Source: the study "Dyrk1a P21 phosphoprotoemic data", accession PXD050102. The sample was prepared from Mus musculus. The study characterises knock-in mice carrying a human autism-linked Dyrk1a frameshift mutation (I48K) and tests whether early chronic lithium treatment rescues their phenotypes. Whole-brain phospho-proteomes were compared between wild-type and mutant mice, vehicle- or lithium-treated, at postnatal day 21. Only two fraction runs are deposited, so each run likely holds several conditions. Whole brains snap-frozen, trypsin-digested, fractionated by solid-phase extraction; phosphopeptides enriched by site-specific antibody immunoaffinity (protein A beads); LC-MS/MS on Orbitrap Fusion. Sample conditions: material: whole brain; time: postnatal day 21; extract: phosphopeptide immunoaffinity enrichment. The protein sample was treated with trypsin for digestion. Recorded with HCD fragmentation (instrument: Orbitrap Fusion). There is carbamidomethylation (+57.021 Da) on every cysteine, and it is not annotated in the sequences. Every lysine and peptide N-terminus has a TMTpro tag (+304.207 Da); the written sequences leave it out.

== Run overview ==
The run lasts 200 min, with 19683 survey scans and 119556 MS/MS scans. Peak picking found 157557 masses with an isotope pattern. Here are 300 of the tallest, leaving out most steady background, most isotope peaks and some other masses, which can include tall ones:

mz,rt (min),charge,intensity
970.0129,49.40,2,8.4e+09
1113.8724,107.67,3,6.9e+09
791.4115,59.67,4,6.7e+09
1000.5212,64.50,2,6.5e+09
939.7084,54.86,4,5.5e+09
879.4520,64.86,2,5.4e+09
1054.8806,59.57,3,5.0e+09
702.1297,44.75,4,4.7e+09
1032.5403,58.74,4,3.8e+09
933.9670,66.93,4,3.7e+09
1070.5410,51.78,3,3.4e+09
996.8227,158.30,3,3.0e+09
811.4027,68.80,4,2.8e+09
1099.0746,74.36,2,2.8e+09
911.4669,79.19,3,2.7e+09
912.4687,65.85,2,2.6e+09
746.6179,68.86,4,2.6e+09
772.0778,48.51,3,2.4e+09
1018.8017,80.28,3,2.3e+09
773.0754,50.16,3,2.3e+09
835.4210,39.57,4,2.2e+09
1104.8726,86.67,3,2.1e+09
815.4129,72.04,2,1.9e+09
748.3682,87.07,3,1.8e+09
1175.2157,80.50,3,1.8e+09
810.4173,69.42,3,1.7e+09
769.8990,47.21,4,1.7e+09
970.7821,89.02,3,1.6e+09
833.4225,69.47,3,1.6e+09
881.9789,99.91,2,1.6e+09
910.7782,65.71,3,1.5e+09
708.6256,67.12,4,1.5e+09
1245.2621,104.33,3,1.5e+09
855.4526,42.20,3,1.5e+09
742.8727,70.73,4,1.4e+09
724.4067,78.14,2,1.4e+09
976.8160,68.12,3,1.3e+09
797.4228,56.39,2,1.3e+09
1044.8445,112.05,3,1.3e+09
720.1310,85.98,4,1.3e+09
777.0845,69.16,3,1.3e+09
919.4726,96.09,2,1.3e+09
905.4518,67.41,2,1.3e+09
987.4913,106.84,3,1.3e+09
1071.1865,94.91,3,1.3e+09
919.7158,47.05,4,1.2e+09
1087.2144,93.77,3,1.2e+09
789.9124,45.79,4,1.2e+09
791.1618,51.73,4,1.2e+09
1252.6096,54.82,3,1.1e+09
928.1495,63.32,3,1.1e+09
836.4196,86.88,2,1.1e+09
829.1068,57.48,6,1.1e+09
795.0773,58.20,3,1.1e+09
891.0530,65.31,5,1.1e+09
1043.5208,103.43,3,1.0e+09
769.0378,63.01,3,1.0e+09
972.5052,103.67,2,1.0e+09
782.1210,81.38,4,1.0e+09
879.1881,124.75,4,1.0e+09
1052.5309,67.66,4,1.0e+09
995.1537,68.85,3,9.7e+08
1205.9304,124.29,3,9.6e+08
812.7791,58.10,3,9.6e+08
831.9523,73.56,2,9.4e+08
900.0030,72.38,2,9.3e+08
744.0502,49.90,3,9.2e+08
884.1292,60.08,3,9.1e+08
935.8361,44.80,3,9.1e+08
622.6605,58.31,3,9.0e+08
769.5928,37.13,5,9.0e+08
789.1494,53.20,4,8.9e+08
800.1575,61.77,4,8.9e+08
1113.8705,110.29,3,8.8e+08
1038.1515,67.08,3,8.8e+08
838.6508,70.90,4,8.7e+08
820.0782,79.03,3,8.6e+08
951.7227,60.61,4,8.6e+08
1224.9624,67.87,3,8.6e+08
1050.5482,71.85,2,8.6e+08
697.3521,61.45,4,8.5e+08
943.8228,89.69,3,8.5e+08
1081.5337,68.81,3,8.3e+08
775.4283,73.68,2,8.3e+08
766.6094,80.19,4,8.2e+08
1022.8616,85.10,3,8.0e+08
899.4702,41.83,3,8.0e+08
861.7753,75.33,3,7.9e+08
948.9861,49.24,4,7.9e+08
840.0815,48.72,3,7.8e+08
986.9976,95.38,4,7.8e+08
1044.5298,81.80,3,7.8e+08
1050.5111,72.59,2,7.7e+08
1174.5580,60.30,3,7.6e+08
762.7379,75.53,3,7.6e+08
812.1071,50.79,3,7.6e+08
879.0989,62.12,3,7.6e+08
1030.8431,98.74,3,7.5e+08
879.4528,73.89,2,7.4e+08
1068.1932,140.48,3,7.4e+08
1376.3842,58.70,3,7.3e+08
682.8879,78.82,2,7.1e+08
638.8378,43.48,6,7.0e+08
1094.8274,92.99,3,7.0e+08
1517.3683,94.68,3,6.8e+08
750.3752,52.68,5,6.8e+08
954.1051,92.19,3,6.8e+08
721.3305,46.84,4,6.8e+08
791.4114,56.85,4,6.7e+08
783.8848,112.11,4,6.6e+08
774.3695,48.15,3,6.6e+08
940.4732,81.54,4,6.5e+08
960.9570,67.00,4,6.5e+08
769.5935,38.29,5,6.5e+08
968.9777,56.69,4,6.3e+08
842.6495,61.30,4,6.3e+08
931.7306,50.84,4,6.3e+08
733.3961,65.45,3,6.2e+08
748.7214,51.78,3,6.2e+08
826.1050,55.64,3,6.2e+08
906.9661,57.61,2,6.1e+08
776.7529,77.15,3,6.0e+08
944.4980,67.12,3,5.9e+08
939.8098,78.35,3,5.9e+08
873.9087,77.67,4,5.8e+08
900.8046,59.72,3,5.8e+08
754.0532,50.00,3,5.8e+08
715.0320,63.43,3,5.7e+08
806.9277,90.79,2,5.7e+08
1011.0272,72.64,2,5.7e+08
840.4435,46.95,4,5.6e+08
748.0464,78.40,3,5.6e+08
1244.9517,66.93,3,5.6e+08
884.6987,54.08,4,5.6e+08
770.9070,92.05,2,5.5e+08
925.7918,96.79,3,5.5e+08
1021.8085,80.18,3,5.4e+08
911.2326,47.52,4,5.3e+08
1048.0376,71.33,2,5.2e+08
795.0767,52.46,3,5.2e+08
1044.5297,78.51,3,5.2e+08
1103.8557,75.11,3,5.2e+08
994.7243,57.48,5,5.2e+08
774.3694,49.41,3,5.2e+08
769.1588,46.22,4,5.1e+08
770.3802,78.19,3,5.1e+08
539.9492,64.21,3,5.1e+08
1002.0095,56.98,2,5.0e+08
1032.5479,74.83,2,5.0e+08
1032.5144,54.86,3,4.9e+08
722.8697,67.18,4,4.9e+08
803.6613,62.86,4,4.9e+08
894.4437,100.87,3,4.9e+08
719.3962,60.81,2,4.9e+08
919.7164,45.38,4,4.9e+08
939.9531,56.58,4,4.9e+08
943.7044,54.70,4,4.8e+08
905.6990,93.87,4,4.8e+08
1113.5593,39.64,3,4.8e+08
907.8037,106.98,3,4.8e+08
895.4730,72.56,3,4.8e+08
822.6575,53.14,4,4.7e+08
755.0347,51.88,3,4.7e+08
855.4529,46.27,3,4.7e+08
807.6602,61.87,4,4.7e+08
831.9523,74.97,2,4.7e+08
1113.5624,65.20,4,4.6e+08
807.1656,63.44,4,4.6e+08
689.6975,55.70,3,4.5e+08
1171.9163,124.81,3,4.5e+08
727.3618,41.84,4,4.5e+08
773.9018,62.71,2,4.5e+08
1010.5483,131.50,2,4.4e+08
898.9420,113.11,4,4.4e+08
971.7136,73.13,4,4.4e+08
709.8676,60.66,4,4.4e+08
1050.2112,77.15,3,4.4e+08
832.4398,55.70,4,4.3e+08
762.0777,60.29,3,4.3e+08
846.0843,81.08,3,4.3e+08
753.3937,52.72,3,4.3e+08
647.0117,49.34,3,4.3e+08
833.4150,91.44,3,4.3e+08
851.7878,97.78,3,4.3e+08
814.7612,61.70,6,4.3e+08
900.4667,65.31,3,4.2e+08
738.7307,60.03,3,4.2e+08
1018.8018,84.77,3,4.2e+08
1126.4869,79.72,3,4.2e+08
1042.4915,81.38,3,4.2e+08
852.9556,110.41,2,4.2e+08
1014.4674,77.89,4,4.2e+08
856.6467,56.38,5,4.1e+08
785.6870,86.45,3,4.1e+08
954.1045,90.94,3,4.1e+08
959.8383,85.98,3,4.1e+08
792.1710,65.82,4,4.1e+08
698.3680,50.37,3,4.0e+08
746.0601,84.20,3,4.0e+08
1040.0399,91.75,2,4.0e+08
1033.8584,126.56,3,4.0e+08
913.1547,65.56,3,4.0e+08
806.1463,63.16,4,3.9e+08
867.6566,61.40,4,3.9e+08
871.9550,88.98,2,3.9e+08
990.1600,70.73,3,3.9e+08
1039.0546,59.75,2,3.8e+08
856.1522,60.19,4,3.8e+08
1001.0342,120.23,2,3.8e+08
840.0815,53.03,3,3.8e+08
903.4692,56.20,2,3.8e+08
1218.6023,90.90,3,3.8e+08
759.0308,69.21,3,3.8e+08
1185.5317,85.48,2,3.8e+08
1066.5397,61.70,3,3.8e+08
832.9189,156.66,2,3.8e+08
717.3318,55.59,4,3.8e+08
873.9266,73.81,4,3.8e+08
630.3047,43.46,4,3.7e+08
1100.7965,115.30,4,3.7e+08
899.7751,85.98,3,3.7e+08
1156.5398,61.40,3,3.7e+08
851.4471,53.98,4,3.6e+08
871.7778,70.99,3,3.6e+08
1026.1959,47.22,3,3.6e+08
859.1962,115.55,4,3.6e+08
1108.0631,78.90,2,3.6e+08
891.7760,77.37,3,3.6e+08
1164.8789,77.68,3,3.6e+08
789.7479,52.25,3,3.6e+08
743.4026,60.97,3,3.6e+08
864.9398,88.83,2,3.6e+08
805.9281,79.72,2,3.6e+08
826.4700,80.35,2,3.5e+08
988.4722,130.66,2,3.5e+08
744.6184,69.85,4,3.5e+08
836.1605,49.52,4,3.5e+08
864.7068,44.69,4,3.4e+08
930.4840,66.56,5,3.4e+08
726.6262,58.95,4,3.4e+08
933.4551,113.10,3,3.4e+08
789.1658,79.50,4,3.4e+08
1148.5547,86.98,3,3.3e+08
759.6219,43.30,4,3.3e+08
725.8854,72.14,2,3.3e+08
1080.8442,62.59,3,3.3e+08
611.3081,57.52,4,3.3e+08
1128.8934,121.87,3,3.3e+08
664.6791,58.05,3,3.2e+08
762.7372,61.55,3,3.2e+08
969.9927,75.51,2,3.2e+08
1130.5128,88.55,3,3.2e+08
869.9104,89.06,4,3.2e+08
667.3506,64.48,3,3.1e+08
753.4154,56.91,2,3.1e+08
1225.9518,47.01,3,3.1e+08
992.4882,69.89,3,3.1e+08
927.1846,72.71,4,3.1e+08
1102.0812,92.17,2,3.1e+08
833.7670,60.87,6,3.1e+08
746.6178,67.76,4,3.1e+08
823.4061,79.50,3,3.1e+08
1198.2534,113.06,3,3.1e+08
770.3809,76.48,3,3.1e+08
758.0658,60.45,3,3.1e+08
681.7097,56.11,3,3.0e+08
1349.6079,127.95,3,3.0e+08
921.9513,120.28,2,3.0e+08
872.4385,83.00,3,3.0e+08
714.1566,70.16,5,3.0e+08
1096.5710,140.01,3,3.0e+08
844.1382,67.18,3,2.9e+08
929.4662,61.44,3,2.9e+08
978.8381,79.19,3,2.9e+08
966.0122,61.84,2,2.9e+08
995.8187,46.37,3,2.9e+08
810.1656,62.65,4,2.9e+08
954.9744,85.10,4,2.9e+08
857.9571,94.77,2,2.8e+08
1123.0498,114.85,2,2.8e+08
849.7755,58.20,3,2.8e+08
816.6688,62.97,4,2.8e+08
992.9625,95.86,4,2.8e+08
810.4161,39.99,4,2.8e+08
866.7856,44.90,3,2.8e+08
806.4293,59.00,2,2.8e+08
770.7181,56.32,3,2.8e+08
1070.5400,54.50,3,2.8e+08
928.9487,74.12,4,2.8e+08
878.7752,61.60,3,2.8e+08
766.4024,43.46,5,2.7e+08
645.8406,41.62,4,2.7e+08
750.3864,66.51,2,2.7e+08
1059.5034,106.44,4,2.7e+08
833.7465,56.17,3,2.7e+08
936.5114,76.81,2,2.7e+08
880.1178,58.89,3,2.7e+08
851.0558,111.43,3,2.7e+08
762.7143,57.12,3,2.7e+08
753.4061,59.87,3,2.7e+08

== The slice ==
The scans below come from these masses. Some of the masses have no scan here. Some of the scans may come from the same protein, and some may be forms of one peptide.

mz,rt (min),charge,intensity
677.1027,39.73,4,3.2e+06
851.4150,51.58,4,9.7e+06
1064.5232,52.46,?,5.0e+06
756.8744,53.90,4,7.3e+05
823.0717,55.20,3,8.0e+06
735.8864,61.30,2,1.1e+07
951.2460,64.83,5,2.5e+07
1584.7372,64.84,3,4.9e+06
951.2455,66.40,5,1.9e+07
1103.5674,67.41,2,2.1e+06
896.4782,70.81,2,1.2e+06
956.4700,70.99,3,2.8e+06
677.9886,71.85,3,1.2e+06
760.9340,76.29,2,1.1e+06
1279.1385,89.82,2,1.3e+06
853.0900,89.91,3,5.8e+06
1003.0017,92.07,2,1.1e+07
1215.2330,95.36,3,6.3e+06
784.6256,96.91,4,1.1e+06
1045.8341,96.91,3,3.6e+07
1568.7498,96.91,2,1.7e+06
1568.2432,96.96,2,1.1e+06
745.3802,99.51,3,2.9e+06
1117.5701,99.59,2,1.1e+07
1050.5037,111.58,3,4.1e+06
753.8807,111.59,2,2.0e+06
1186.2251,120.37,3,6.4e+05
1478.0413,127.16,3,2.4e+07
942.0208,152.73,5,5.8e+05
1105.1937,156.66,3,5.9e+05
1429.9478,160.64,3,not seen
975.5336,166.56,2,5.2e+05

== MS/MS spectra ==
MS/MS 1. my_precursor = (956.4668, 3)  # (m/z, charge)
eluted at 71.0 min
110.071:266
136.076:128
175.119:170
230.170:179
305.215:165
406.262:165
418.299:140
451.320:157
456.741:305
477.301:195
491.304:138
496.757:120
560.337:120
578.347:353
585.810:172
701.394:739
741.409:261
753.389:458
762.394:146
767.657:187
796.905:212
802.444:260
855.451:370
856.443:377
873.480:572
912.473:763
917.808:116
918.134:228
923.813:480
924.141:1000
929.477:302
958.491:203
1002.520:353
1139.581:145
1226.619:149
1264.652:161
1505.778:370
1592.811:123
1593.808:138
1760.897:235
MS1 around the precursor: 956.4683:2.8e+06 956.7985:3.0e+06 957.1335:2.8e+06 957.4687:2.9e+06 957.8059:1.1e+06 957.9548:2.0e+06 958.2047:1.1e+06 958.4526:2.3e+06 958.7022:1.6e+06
Peak identities:
mz,ion
924.141,precursor-H3PO4+++ 13C
912.473,b6
701.394,y6
873.480,y8
923.813,precursor-H3PO4+++
753.389,y14-H3PO4++
855.451,b5
1505.778,y14-H3PO4
1002.520,y9
578.347,b3
929.477,y18-H3PO4++
110.071,Imm-H
741.409,b4
802.444,y7
1760.897,y17-H3PO4
796.905,y15-H3PO4++
477.301,b2
175.119,y1
406.262,b1
305.215,tag ion
1264.652,b10
1226.619,y11
1139.581,y10
1593.808,y15-H3PO4 13C
136.076,Imm-Y
1592.811,y15-H3PO4
560.337,b3-H2O
Call: TATYNGPPASPS(+79.97)LSHEATPLSQTR (0.90); TATYNGPPASPSLS(+79.97)HEATPLSQTR (0.05)
The doubt is over which residue is modified.
From: MAP/microtubule affinity-regulating kinase 3 (Mark3, Q03141)

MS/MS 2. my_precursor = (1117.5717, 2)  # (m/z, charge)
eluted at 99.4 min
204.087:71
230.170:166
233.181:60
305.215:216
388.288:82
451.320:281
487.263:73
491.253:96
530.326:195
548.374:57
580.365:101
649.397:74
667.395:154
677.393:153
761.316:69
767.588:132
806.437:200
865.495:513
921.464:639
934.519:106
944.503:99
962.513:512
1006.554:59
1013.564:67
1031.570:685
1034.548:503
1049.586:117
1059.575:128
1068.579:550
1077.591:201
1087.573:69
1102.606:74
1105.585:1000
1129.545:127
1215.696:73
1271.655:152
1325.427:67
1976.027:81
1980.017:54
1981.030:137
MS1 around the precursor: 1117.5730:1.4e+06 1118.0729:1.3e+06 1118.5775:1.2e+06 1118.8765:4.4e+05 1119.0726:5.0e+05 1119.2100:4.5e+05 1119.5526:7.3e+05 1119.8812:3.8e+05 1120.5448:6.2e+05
Peak identities:
mz,ion
1105.585,b7
1031.570,y7-H3PO4
921.464,b5
1068.579,precursor-H3PO4++
865.495,y5
1034.548,b6
451.320,y1
305.215,tag ion
1077.591,a7
806.437,b4
530.326,b2
667.395,y3
677.393,b3
1271.655,b9-H3PO4
1129.545,y7
934.519,y6-H3PO4
580.365,y2
1102.606,y8-H3PO4
649.397,a3
1215.696,y9-H3PO4
1087.573,b7-H2O
1006.554,a6
Call: PQFEDLAPS(+79.97)PTSEK (0.99)
From: Dystrobrevin alpha (Dtna, Q9D2N4)

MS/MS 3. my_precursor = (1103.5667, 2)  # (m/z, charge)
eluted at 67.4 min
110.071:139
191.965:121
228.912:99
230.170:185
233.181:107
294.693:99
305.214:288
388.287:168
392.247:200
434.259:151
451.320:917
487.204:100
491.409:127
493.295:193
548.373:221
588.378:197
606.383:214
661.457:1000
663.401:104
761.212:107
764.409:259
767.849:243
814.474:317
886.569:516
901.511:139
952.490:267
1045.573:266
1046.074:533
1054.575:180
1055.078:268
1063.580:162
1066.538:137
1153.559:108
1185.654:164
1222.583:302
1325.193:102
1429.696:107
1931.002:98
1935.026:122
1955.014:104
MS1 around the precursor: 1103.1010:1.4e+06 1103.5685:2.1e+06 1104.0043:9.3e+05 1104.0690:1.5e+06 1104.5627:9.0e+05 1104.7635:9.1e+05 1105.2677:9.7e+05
Peak identities:
mz,ion
661.457,y3
451.320,y1
886.569,y5
1222.583,b10-H3PO4
305.214,tag ion
1055.078,precursor-H3PO4++ 13C
952.490,b7
606.383,b3
392.247,b1
493.295,b2
1054.575,precursor-H3PO4++
1066.538,b8
1153.559,b9
663.401,b4
Call: STIGSSDNSS(+79.97)PQPLK (0.98)
From: Doublecortin domain-containing protein 2 (Dcdc2, Q5DU00)

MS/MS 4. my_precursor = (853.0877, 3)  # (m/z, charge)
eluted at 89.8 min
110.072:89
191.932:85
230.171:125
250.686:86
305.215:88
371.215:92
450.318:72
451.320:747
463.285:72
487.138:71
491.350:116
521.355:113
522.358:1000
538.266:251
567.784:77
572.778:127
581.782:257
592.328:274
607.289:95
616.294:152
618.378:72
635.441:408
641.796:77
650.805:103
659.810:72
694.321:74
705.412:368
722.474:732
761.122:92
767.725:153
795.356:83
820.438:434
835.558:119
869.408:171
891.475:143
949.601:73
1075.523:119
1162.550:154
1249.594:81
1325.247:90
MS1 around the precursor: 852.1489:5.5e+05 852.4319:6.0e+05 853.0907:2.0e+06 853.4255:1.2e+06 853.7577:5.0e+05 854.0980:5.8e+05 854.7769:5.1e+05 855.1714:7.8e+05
Peak identities:
mz,ion
522.358,y2
451.320,y1
722.474,y4
820.438,b5
635.441,y3
705.412,b4
592.328,b3
869.408,y14++
1162.550,b9-H3PO4
891.475,b6
835.558,y5
1075.523,b8-H3PO4
305.215,tag ion
1249.594,b10-H3PO4
949.601,y6
463.285,b2
Call: SAELDAS(+79.97)DSSSSSNLSLAK (0.95)
From: MAP/microtubule affinity-regulating kinase 3 (Mark3, Q03141)

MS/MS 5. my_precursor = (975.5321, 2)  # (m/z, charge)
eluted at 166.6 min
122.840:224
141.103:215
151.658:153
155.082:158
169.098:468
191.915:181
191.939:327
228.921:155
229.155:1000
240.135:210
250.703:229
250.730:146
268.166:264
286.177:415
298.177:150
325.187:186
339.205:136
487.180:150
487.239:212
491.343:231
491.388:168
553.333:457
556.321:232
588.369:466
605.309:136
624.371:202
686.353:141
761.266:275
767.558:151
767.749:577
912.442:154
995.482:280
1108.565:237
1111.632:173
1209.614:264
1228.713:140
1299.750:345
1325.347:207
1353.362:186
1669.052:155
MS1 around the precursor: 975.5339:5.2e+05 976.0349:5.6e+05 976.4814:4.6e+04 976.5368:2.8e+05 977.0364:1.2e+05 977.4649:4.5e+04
Peak identities:
mz,ion
229.155,y2
169.098,int AP
588.369,b3-H3PO4
553.333,y6
286.177,y3
1299.750,b10-H3PO4
995.482,b6-H2O
1209.614,b8-H2O
268.166,y3-H2O
1108.565,b7-H2O
141.103,int AP-CO
240.135,int APA
624.371,y7
325.187,int PAVG
155.082,int GP
912.442,b5
686.353,b3
1228.713,b9-H3PO4
339.205,int VAPA
Call: TLS(+79.97)PETITVAPAVGPL (0.90)
From: Serine/threonine-protein kinase WNK1 (Wnk1, P83741)

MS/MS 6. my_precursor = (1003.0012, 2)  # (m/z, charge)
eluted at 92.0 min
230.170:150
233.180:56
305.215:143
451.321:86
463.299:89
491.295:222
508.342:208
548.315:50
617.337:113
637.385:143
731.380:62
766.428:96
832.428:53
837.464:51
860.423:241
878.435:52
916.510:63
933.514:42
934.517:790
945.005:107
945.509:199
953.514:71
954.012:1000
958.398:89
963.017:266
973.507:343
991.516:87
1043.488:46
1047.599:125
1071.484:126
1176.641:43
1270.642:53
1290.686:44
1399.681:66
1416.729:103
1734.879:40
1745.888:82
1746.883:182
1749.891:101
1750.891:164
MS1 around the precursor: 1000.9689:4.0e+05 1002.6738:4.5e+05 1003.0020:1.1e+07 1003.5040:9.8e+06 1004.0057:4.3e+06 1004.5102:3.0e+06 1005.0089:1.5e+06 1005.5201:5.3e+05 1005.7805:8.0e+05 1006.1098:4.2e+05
Peak identities:
mz,ion
954.012,precursor-H3PO4++
934.517,y6
973.507,b6-H3PO4
860.423,b5-H3PO4
491.295,b1
508.342,y2
637.385,y3
305.215,tag ion
1071.484,b6
1047.599,y7
617.337,b3-H3PO4
1416.729,y11-H3PO4
766.428,y4
958.398,b5
463.299,a1
451.321,y1
1399.681,b10-H3PO4
916.510,y6-H2O
731.380,b4-H3PO4
1270.642,b9-H3PO4
837.464,y5
548.315,b2
1043.488,a6
1290.686,y9
1176.641,y8
Call: WGS(+79.97)NELPAEEGK (0.99)
From: Sarcoplasmic/endoplasmic reticulum calcium ATPase 2 (Atp2a2, O55143)

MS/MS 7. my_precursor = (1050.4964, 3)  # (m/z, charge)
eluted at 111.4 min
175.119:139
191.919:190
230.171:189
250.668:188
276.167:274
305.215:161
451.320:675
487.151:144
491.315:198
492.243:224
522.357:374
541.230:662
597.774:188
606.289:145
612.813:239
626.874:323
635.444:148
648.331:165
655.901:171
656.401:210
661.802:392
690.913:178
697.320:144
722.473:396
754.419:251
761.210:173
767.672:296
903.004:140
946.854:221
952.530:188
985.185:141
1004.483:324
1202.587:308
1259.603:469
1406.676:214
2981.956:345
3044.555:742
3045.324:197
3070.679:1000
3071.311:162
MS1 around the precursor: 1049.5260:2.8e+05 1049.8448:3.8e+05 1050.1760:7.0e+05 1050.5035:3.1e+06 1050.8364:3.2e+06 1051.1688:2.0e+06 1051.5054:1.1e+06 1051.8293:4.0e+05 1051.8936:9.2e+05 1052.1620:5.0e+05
Peak identities:
mz,ion
451.320,y1
722.473,y4
522.357,y2
626.874,b6++
754.419,b9-H3PO4++
305.215,tag ion
635.444,y3
Call: KSAELDAS(+79.97)DSSSS(+79.97)S(+79.97)NLSLAK (0.10); KSAELDAS(+79.97)DSSS(+79.97)S(+79.97)SNLSLAK (0.10); KSAELDAS(+79.97)DSSS(+79.97)SS(+79.97)NLSLAK (0.10); KSAELDAS(+79.97)DSS(+79.97)SSS(+79.97)NLSLAK (0.10)
The doubt is over which residue is modified.
From: MAP/microtubule affinity-regulating kinase 3 (Mark3, Q03141), if the peptide is right

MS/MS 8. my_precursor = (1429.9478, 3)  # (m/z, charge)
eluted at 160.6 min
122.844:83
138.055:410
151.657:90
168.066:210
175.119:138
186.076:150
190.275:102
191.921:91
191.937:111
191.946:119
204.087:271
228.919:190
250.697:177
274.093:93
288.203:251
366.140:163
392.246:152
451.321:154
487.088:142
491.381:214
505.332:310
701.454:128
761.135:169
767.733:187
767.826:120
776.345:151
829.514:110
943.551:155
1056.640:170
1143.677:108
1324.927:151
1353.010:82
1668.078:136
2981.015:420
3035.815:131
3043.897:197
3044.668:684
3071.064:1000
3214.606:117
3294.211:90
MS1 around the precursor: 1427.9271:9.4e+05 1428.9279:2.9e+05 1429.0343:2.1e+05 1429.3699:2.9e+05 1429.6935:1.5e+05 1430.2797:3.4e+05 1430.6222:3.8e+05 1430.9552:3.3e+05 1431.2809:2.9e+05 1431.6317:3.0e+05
Peak identities: none made
Call: unknown

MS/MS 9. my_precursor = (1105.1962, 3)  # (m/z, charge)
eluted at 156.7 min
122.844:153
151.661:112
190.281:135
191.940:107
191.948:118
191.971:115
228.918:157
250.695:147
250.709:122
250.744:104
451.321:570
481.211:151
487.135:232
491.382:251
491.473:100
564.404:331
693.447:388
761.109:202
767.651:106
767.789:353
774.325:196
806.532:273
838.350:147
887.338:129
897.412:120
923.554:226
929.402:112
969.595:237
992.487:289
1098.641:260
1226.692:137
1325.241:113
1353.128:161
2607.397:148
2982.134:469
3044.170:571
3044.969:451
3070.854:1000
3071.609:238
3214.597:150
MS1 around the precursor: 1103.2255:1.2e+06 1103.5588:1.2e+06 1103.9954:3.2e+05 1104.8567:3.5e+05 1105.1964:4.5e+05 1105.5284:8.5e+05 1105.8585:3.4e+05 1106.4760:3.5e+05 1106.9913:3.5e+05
Peak identities:
mz,ion
451.321,y1
693.447,y3
564.404,y2
806.532,y4
1098.641,y6
969.595,y5
774.325,b11-H3PO4++
481.211,b5++
838.350,b13-H3PO4++
1226.692,y7
887.338,b13++
897.412,b5-CH4SO
Call: ARS(+79.97)M(+15.99)DSSDLS(+79.97)DGAVTLQEYLELK selected as M+1 (0.30); ARS(+79.97)M(+15.99)DSS(+79.97)DLSDGAVTLQEYLELK selected as M+1 (0.30); ARS(+79.97)M(+15.99)DS(+79.97)SDLSDGAVTLQEYLELK selected as M+1 (0.15)
The doubt is over which residue is modified.
From: ARF GTPase-activating protein GIT1 (Git1, Q68FF6), if the peptide is right

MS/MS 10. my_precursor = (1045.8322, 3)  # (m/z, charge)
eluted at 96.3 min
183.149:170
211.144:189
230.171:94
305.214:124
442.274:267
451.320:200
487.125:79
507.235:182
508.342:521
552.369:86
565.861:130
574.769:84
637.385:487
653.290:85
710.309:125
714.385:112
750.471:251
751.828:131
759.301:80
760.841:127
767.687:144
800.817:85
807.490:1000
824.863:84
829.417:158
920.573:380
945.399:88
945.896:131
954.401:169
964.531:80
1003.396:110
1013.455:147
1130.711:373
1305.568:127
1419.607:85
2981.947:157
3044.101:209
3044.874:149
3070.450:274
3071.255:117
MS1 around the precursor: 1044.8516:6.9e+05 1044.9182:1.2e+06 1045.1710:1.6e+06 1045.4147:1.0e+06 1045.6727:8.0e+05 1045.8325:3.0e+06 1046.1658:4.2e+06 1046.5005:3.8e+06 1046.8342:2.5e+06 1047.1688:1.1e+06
Peak identities:
mz,ion
807.490,y5
508.342,y2
637.385,y3
920.573,y6
1130.711,y8
442.274,b1
750.471,y4
451.320,y1
211.144,int PL
507.235,b8-H3PO4++
183.149,int PL-CO
954.401,b16-H3PO4++
829.417,b6
1013.455,b8-H3PO4
565.861,y8++
1305.568,b10-H3PO4
710.309,b11-H3PO4++
305.214,tag ion
714.385,b5
1003.396,b16++
1419.607,b11-H3PO4
800.817,b12-H2O++
653.290,b10-H3PO4++
824.863,b13-H3PO4++
759.301,b11++
Call: HGSGADS(+79.97)DYENTQSGDPLLGLEGK (0.99)
From: ARF GTPase-activating protein GIT1 (Git1, Q68FF6)

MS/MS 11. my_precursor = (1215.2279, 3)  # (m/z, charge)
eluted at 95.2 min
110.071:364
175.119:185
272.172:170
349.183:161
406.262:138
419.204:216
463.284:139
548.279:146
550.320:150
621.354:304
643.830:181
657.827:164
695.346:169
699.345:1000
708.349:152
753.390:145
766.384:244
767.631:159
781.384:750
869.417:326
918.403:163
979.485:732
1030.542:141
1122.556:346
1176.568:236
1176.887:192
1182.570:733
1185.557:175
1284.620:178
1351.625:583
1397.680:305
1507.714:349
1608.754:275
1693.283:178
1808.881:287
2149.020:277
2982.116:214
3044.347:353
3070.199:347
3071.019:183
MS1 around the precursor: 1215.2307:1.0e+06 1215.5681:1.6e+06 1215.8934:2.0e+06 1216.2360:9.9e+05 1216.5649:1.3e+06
Peak identities:
mz,ion
699.345,b11-H3PO4++
781.384,b5
1182.570,precursor-H3PO4+++
979.485,b7
1351.625,y13
110.071,Imm-H
1507.714,y15
1122.556,y10
869.417,b14-H3PO4++
1397.680,b11-H3PO4
621.354,b4
1808.881,y18
2149.020,y21
1608.754,y16
766.384,y7
175.119,y1
695.346,y6
657.827,b10++
918.403,b14++
349.183,y3
550.320,b3
548.279,y5
753.390,a5
463.284,b2
Call: SASACPTPTHT(+79.97)PQDSLTGVGGDVQEAFAQSSR (0.95)
From: Dystrobrevin alpha (Dtna, Q9D2N4)

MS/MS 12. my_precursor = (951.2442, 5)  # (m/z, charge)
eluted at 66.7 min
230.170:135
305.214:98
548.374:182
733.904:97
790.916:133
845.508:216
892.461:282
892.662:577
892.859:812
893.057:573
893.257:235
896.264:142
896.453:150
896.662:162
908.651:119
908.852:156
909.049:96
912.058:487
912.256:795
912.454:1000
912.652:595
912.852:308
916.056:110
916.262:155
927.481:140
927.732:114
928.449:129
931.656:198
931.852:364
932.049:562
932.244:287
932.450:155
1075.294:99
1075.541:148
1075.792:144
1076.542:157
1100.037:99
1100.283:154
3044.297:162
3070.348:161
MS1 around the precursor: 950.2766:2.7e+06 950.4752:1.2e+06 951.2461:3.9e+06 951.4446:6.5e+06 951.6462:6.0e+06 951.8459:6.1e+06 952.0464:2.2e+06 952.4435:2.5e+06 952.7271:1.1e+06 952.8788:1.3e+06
Peak identities:
mz,ion
932.049,precursor-H3PO4^5 13C2
931.852,precursor-H3PO4^5 13C
932.244,precursor-H3PO4^5 13C3
845.508,y5
931.656,precursor-H3PO4^5
548.374,y2
790.916,b8++
305.214,tag ion
Call: GFEEEHKDS(+79.97)DDDS(+79.97)S(+79.97)DDEQEKKPEAPK (0.45)
From: Splicing factor 3B subunit 2 (Sf3b2, Q3UJB0), if the peptide is right

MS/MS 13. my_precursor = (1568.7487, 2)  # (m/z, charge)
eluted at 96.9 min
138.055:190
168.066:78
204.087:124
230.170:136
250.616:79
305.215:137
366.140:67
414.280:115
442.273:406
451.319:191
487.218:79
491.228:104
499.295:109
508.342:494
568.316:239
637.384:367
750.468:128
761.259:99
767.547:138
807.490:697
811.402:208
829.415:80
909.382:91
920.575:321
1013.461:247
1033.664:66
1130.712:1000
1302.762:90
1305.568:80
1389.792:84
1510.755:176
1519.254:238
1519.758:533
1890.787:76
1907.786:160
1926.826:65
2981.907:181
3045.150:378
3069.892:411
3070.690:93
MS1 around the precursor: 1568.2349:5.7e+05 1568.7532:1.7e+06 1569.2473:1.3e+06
Peak identities:
mz,ion
1130.712,y8
807.490,y5
1519.758,precursor-H3PO4++ 13C
508.342,y2
442.273,b1
637.384,y3
920.575,y6
1013.461,b8-H3PO4
568.316,b3-H3PO4
1519.254,precursor-H3PO4++
811.402,b6-H3PO4
451.319,y1
1907.786,b16-H3PO4
305.215,tag ion
750.468,y4
414.280,a1
499.295,b2
909.382,b6
1302.762,y10
1389.792,y11
1305.568,b10-H3PO4
1033.664,y7
Call: HGS(+79.97)GADSDYENTQSGDPLLGLEGK selected as M+1 (0.65); HGSGADS(+79.97)DYENTQSGDPLLGLEGK selected as M+1 (0.30)
The doubt is over which residue is modified.
From: ARF GTPase-activating protein GIT1 (Git1, Q68FF6)

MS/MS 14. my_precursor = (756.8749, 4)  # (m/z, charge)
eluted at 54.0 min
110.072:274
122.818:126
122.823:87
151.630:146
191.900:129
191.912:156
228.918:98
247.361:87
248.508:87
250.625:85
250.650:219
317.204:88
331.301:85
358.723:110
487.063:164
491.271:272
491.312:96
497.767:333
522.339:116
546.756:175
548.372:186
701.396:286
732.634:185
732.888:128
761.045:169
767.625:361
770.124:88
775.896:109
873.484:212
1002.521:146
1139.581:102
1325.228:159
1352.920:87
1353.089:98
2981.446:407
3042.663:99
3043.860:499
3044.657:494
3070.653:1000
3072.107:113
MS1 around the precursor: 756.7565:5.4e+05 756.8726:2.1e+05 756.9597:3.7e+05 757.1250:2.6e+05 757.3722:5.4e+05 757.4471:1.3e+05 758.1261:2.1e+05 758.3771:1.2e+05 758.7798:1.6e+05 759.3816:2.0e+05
Compared with scan 1, the neutral mass is about 157.09 Da heavier. Recurring here: scan 1's y6, y8, y9 and y10.
Peak identities:
mz,ion
497.767,b6-H3PO4++
701.396,y6
110.072,Imm-H
873.484,y8
546.756,b6++
1002.521,y9
358.723,b4-H3PO4++
1139.581,y10
317.204,b3++
Call: RTAT(+79.97)YN(+0.98)GPPASPSLSHEATPLSQTR (0.90)
From: MAP/microtubule affinity-regulating kinase 3 (Mark3, Q03141)

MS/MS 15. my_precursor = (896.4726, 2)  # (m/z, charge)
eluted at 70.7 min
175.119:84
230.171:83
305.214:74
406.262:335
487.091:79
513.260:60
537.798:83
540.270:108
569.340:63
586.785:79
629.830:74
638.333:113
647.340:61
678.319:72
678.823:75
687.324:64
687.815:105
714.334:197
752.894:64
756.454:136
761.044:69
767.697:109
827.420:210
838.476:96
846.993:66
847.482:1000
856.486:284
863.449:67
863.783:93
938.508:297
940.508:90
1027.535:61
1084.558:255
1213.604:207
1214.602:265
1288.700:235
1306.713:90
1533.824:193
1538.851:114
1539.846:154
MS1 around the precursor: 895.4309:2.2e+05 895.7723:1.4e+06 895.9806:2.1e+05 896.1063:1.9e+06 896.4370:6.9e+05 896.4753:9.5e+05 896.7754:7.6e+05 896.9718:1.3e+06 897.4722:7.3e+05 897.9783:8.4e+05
Peak identities: none made
Call: none found

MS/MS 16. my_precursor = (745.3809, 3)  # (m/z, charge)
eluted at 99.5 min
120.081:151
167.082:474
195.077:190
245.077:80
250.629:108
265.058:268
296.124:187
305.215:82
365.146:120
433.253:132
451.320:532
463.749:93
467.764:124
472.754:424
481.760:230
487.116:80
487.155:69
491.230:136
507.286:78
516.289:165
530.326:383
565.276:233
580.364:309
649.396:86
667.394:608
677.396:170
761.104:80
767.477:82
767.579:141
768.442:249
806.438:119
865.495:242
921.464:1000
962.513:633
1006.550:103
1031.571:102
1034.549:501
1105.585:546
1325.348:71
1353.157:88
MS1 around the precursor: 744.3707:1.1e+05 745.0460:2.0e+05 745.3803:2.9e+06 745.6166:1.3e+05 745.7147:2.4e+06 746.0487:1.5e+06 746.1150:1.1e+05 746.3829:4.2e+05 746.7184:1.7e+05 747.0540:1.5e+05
Same neutral mass as scan 2, in a different charge state and at about the same time. Shared peaks include scan 2's b4, b5, b6, b7, y1, y2, y3 and y5.
Peak identities:
mz,ion
921.464,b5
667.394,y3
1105.585,b7
451.320,y1
1034.549,b6
530.326,b2
580.364,y2
265.058,int PS(+79.97)
768.442,y4
865.495,y5
565.276,y7++
677.396,b3
516.289,y7-H3PO4++
120.081,Imm-F
433.253,y5++
467.764,y6-H3PO4++
806.438,b4
1006.550,a6
1031.571,y7-H3PO4
649.396,a3
305.215,tag ion
245.077,int ED
Call: PQFEDLAPS(+79.97)PTSEK (0.99)
From: Dystrobrevin alpha (Dtna, Q9D2N4)

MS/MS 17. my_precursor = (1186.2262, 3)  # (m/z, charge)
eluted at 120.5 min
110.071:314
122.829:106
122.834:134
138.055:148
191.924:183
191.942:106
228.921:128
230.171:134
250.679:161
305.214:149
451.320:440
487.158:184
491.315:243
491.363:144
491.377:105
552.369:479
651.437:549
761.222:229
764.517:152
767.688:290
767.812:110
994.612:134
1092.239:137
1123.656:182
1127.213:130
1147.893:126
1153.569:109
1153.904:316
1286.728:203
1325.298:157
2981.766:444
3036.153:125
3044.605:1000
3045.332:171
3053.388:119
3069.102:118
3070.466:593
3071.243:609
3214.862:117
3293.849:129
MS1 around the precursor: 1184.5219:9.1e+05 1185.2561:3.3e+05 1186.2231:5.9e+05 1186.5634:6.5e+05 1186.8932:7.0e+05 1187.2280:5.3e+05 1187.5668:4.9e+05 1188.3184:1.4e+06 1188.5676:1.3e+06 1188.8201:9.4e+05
Peak identities:
mz,ion
651.437,y3
552.369,y2
451.320,y1
1153.904,precursor-H3PO4+++ 13C
110.071,Imm-H
1286.728,y8
1123.656,y7
764.517,y4
305.214,tag ion
994.612,y6
1153.569,precursor-H3PO4+++
Call: RGS(+79.97)M(+15.99)FYDEDGDLAHEFYEETIVTK (0.45); RGSM(+15.99)FY(+79.97)DEDGDLAHEFYEETIVTK (0.40)
The doubt is over which residue is modified.
From: Tumor suppressor candidate 2 (Tusc2, Q9WVF8)

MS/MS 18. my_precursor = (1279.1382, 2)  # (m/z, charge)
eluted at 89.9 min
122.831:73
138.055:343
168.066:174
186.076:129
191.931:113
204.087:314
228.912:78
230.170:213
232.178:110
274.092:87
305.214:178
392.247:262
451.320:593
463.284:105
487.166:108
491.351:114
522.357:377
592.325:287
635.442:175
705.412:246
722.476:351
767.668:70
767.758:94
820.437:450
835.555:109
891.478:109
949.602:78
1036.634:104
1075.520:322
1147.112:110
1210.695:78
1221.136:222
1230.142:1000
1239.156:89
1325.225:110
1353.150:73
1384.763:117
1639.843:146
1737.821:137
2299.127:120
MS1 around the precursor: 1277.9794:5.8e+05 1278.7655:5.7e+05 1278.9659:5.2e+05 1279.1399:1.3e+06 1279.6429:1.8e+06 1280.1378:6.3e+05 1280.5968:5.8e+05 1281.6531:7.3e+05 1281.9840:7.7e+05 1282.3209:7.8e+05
The same neutral mass as scan 4, in a different charge state and at about the same time. Recurring here: that scan's b5, b6, y1, y2, y3, y4, y5 and y6.
Peak identities:
mz,ion
1230.142,precursor-H3PO4++
451.320,y1
820.437,b5
522.357,y2
722.476,y4
1075.520,b8-H3PO4
592.325,b3
392.247,b1
705.412,b4
305.214,tag ion
635.442,y3
1639.843,y14-H3PO4
1737.821,y14
1384.763,y11
835.555,y5
891.478,b6
463.284,b2
1036.634,y7
1210.695,y9
949.602,y6
Call: SAELDAS(+79.97)DSSSSSNLSLAK (0.98)
From: MAP/microtubule affinity-regulating kinase 3 (Mark3, Q03141)

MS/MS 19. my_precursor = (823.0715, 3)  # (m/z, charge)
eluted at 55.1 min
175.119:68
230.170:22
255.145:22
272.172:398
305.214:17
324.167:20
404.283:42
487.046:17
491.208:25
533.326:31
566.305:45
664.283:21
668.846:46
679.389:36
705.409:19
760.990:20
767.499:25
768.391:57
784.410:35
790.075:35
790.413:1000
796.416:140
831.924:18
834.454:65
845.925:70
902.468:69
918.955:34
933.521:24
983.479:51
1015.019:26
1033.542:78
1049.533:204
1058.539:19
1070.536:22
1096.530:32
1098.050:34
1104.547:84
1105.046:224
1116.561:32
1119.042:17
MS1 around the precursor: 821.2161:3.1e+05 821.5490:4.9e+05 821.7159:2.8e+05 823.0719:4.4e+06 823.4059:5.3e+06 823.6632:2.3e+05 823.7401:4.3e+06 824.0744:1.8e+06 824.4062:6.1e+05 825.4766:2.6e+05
Peak identities:
mz,ion
790.413,precursor-H3PO4+++
272.172,y2
1049.533,b16-H3PO4++
1033.542,y9-H3PO4
845.925,b12++
902.468,b13++
175.119,y1
834.454,b5
768.391,y13-H3PO4++
983.479,y17-H3PO4++
668.846,b9++
566.305,y5-H3PO4
404.283,b1
679.389,y6-H3PO4
1098.050,b17-H3PO4++
918.955,y16-H3PO4++
533.326,b2
1015.019,b15++
933.521,b6
255.145,y2-NH3
664.283,y5
705.409,b4
305.214,tag ion
Call: VETAEVCSRPQELPQS(+79.97)PR (0.99)
From: Ubiquitin carboxyl-terminal hydrolase MINDY-1 (Mindy1, Q76LS9)

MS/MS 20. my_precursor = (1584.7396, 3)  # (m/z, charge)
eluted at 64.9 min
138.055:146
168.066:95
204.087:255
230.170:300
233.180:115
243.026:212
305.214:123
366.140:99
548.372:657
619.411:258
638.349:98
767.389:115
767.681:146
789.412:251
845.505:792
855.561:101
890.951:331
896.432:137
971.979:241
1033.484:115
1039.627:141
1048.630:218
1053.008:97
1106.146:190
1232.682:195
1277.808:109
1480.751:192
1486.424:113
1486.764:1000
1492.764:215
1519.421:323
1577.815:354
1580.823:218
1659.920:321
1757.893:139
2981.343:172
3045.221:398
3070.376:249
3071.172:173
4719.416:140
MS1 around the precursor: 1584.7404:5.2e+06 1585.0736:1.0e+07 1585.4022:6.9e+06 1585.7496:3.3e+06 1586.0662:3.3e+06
Peak identities:
mz,ion
845.505,y5
548.372,y2
619.411,y3
1580.823,b8
1048.630,y10++
1106.146,y11++
1039.627,y10-H2O++
896.432,b5
305.214,tag ion
1033.484,b6
767.389,b4
1277.808,y6
855.561,y7++
638.349,b3
Call: GFEEEHKDS(+79.97)DDDS(+79.97)S(+79.97)DDEQEKKPEAPK (0.85)
From: Splicing factor 3B subunit 2 (Sf3b2, Q3UJB0)

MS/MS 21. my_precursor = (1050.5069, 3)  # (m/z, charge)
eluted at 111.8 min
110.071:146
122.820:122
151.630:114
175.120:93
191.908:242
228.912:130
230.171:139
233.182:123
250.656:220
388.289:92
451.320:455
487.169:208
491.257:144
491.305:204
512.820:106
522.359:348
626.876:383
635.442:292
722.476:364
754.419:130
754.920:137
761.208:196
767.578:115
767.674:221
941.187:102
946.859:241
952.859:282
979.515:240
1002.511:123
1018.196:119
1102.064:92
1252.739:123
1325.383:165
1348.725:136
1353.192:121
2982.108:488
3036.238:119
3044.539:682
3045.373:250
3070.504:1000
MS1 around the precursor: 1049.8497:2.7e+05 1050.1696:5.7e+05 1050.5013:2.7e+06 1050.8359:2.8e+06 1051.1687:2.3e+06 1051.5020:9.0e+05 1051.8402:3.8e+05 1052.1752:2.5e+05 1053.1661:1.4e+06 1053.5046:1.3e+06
Peak identities:
mz,ion
451.320,y1
626.876,b6++
722.476,y4
522.359,y2
635.442,y3
754.920,b9-H3PO4++ 13C
754.419,b9-H3PO4++
1252.739,b6
512.820,b4++
Call: KSAELDAS(+79.97)DSSSS(+79.97)S(+79.97)NLSLAK (0.10); KSAELDAS(+79.97)DSSS(+79.97)SS(+79.97)NLSLAK (0.10); KSAELDAS(+79.97)DSSS(+79.97)S(+79.97)SNLSLAK (0.10); KSAELDAS(+79.97)DSS(+79.97)SSS(+79.97)NLSLAK (0.10)
The doubt is over which residue is modified.
From: MAP/microtubule affinity-regulating kinase 3 (Mark3, Q03141), if the peptide is right

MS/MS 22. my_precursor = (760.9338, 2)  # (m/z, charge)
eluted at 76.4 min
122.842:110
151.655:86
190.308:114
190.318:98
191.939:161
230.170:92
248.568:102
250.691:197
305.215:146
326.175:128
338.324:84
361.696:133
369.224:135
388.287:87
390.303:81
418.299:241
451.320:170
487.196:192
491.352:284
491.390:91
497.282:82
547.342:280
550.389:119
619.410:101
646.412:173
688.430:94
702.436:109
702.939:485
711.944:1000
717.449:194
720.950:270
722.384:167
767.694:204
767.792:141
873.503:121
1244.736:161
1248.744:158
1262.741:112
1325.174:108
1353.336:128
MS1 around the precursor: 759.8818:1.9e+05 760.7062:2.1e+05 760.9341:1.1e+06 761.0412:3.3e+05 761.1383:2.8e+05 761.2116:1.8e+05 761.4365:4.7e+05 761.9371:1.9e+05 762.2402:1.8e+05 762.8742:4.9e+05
Peak identities:
mz,ion
711.944,precursor-H3PO4++
547.342,b2
418.299,b1
717.449,b4
646.412,b3
451.320,y1
305.215,tag ion
873.503,b6-H3PO4
550.389,y2
619.410,y3-H3PO4
390.303,a1
Call: IEVASS(+79.97)VK (0.90); IEVAS(+79.97)SVK (0.05)
The doubt is over which residue is modified.
From: Sarcoplasmic/endoplasmic reticulum calcium ATPase 2 (Atp2a2, O55143)

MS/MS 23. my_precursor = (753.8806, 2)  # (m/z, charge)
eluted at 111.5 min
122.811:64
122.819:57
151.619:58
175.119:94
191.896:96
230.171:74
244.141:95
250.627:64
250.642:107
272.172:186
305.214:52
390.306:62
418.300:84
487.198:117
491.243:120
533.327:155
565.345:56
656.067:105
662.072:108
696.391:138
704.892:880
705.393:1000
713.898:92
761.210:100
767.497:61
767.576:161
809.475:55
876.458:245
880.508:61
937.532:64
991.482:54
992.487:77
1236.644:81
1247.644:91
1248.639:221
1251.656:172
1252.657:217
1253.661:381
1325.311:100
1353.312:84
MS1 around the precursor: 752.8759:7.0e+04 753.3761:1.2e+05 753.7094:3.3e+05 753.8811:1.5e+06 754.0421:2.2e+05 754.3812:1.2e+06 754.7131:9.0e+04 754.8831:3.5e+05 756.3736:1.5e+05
Peak identities:
mz,ion
705.393,precursor-H3PO4++ 13C
704.892,precursor-H3PO4++
876.458,y8-H3PO4
533.327,b2
696.391,b3
244.141,y2-H3PO4
175.119,y1
418.300,b1
937.532,b6
390.306,a1
880.508,b5
809.475,b4
991.482,y9-H3PO4
305.214,tag ion
Call: IDYIAGLDS(+79.97)R (0.99)
From: Adenine phosphoribosyltransferase (Aprt, P08030)

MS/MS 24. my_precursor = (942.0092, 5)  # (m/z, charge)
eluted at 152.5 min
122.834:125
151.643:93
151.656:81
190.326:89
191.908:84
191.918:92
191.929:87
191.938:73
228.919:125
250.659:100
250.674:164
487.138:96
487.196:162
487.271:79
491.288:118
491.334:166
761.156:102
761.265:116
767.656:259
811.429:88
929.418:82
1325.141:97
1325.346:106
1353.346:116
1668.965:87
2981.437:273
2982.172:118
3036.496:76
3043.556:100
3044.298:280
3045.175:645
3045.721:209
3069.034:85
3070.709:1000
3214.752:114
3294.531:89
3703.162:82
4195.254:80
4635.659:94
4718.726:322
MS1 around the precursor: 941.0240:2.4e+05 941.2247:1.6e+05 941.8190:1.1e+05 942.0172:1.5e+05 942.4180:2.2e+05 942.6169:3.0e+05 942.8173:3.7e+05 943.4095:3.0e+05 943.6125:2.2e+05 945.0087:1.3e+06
Peak identities: none made
Call: unidentified

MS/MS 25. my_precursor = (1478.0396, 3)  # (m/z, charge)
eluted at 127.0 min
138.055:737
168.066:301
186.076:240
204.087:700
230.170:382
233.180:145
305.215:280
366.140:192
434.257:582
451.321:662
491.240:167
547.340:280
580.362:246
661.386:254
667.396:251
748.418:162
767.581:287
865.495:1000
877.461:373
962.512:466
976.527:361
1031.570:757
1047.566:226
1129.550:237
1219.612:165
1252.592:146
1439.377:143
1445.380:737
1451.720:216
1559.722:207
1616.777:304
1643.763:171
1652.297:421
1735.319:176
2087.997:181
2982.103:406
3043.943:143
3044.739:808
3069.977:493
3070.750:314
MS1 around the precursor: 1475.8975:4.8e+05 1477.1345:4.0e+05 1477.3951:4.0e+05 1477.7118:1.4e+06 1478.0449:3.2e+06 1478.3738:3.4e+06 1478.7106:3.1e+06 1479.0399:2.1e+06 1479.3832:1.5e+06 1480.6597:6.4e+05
Peak identities:
mz,ion
865.495,y5
1031.570,y7-H3PO4
451.321,y1
434.257,b1
877.461,b5
976.527,b6
547.340,b2
305.215,tag ion
661.386,b3
667.396,y3
580.362,y2
1129.550,y7
1047.566,b7
1559.722,b25++
1219.612,y19-H3PO4++
748.418,b4
Call: ELNSEVASETESTVDSEFSRPQFEDLAPS(+79.97)PTSEK selected as M+1 (0.90)
From: Dystrobrevin alpha (Dtna, Q9D2N4)

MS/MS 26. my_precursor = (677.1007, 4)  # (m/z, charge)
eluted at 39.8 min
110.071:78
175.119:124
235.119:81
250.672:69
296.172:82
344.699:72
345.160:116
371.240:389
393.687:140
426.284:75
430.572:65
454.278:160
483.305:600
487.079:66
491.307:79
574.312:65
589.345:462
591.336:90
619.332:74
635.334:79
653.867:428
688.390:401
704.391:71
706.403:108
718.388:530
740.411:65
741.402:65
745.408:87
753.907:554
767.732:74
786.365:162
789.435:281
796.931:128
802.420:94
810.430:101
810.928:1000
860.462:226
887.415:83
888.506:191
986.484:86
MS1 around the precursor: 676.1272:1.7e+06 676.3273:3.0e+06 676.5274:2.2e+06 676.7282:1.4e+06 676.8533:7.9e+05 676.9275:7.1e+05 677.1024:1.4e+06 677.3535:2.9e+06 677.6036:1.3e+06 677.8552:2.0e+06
Peak identities:
mz,ion
810.928,b9++
483.305,b3++
753.907,b8++
718.388,b7++
589.345,b5++
653.867,b6++
688.390,y6-H3PO4
371.240,y3
789.435,y7-H3PO4
860.462,b10++
888.506,y8-H3PO4
786.365,y6
454.278,y4-H3PO4
393.687,y6++
175.119,y1
345.160,y5++
802.420,b9-NH3++
591.336,y5-H3PO4
986.484,y8
887.415,y7
296.172,y5-H3PO4++
235.119,int PH
110.071,Imm-H
426.284,b2++
344.699,y6-H3PO4++
Call: KNNPDEEANVVTPHT(+79.97)PVR (0.99)
From: Retinoblastoma-associated protein (Rb1, P13405)

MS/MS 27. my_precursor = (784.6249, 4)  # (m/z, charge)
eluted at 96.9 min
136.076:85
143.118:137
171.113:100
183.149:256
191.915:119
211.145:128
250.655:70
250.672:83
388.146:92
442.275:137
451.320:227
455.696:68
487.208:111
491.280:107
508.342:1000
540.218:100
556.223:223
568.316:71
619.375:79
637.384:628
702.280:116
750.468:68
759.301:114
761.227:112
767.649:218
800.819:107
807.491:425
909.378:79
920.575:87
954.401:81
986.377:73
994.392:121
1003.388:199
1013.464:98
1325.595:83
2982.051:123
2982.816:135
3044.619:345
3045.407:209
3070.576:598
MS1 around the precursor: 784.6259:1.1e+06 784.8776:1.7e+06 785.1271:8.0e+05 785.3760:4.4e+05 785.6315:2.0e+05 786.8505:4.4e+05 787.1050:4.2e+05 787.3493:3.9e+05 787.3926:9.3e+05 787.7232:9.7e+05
Same neutral mass as scan 10, in a different charge state. A modification may sit on another residue here, which would move the fragments between the two sites. Shared peaks include scan 10's b11++, b16++, y1, y2, y3, y4, y5 and y6.
Peak identities:
mz,ion
508.342,y2
637.384,y3
807.491,y5
183.149,int PL-CO
451.320,y1
556.223,b8++
1003.388,b16++
143.118,int LG-CO
442.275,b1
211.145,int PL
994.392,b16-H2O++
702.280,b10++
759.301,b11++
800.819,b12-H2O++
171.113,int LG
1013.464,b8-H3PO4
388.146,int QSGD
920.575,y6
136.076,Imm-Y
954.401,b16-H3PO4++
619.375,y3-H2O
909.378,b6
568.316,b3-H3PO4
750.468,y4
Call: HGS(+79.97)GADSDYENTQSGDPLLGLEGK (0.95); HGSGADS(+79.97)DYENTQSGDPLLGLEGK (0.05)
The doubt is over which residue is modified.
From: ARF GTPase-activating protein GIT1 (Git1, Q68FF6)

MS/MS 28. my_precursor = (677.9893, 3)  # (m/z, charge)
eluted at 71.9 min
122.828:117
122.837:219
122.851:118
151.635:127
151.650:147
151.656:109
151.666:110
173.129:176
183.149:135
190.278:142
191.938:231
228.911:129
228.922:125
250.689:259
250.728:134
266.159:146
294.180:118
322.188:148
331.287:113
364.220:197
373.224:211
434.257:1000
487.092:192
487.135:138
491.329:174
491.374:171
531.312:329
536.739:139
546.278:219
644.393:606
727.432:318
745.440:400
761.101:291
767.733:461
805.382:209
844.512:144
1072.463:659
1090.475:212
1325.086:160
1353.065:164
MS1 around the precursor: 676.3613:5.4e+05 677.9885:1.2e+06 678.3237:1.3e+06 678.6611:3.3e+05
Peak identities:
mz,ion
434.257,b1
644.393,b3
745.440,b4
531.312,b2
727.432,b4-H2O
546.278,y4
1090.475,y9-H3PO4
805.382,y6
322.188,y2
844.512,b5
Call: EPITVSS(+79.97)EQMSHFR (0.75); EPITVS(+79.97)SEQMSHFR (0.20)
The doubt is over which residue is modified.
From: Carbonic anhydrase 2 (Ca2, P00920)

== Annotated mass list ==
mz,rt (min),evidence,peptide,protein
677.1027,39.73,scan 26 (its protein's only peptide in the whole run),KNNPDEEANVVTPHT(+79.97)PVR,Rb1 (rests on one peptide)
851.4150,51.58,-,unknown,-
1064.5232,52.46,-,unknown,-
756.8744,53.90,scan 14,RTAT(+79.97)YN(+0.98)GPPASPSLSHEATPLSQTR,Mark3
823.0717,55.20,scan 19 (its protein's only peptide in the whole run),VETAEVCSRPQELPQS(+79.97)PR,Mindy1 (rests on one peptide)
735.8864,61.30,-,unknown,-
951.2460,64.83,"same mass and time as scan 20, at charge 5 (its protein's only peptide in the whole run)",GFEEEHKDS(+79.97)DDDS(+79.97)S(+79.97)DDEQEKKPEAPK,Sf3b2 (rests on one peptide)
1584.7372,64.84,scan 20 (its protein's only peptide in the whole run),GFEEEHKDS(+79.97)DDDS(+79.97)S(+79.97)DDEQEKKPEAPK,Sf3b2 (rests on one peptide)
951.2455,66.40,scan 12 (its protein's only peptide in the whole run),GFEEEHKDS(+79.97)DDDS(+79.97)S(+79.97)DDEQEKKPEAPK (only a guess),"Sf3b2, if the peptide is right (rests on one peptide)"
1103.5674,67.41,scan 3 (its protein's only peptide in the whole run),STIGSSDNSS(+79.97)PQPLK,Dcdc2 (rests on one peptide)
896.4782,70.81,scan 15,unknown,-
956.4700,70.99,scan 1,TATYNGPPASPS(+79.97)LSHEATPLSQTR (site uncertain),Mark3
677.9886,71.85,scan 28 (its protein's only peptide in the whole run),EPITVSS(+79.97)EQMSHFR (site uncertain),Ca2 (rests on one peptide)
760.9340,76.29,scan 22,IEVASS(+79.97)VK (site uncertain),Atp2a2
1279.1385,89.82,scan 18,SAELDAS(+79.97)DSSSSSNLSLAK,Mark3
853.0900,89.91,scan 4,SAELDAS(+79.97)DSSSSSNLSLAK,Mark3
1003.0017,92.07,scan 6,WGS(+79.97)NELPAEEGK,Atp2a2
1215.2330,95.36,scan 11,SASACPTPTHT(+79.97)PQDSLTGVGGDVQEAFAQSSR,Dtna
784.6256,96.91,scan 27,HGS(+79.97)GADSDYENTQSGDPLLGLEGK (site uncertain),Git1
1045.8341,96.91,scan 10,HGSGADS(+79.97)DYENTQSGDPLLGLEGK,Git1
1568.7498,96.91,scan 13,HGS(+79.97)GADSDYENTQSGDPLLGLEGK selected as M+1 (site uncertain),Git1
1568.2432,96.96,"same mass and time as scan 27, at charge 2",HGS(+79.97)GADSDYENTQSGDPLLGLEGK (site uncertain),Git1
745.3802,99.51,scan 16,PQFEDLAPS(+79.97)PTSEK,Dtna
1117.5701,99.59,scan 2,PQFEDLAPS(+79.97)PTSEK,Dtna
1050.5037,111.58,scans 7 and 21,KSAELDAS(+79.97)DSSSS(+79.97)S(+79.97)NLSLAK (only a guess),"Mark3, if the peptide is right"
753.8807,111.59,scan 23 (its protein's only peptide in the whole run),IDYIAGLDS(+79.97)R,Aprt (rests on one peptide)
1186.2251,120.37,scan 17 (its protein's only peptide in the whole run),RGS(+79.97)M(+15.99)FYDEDGDLAHEFYEETIVTK (site uncertain),Tusc2 (rests on one peptide)
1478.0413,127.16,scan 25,ELNSEVASETESTVDSEFSRPQFEDLAPS(+79.97)PTSEK selected as M+1,Dtna
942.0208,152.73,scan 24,unknown,-
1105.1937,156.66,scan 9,ARS(+79.97)M(+15.99)DSSDLS(+79.97)DGAVTLQEYLELK selected as M+1 (only a guess),"Git1, if the peptide is right"
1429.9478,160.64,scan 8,unknown,-
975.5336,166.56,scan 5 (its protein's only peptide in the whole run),TLS(+79.97)PETITVAPAVGPL,Wnk1 (rests on one peptide)

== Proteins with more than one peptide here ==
- Scans 1, 4, 14 and 18: 3 peptides of MAP/microtubule affinity-regulating kinase 3 (Mark3, Q03141). These scans cover residues 368-386 and 573-597 of its 753 residues. Scans 7 and 21 may belong here too.
- Scans 2, 11, 16 and 25: 3 peptides of Dystrobrevin alpha (Dtna, Q9D2N4). These scans cover residues 583-614 and 638-671 of its 746 residues.
- Scans 6 and 22: 2 peptides of Sarcoplasmic/endoplasmic reticulum calcium ATPase 2 (Atp2a2, O55143). These scans cover residues 36-47 and 604-611 of its 1044 residues.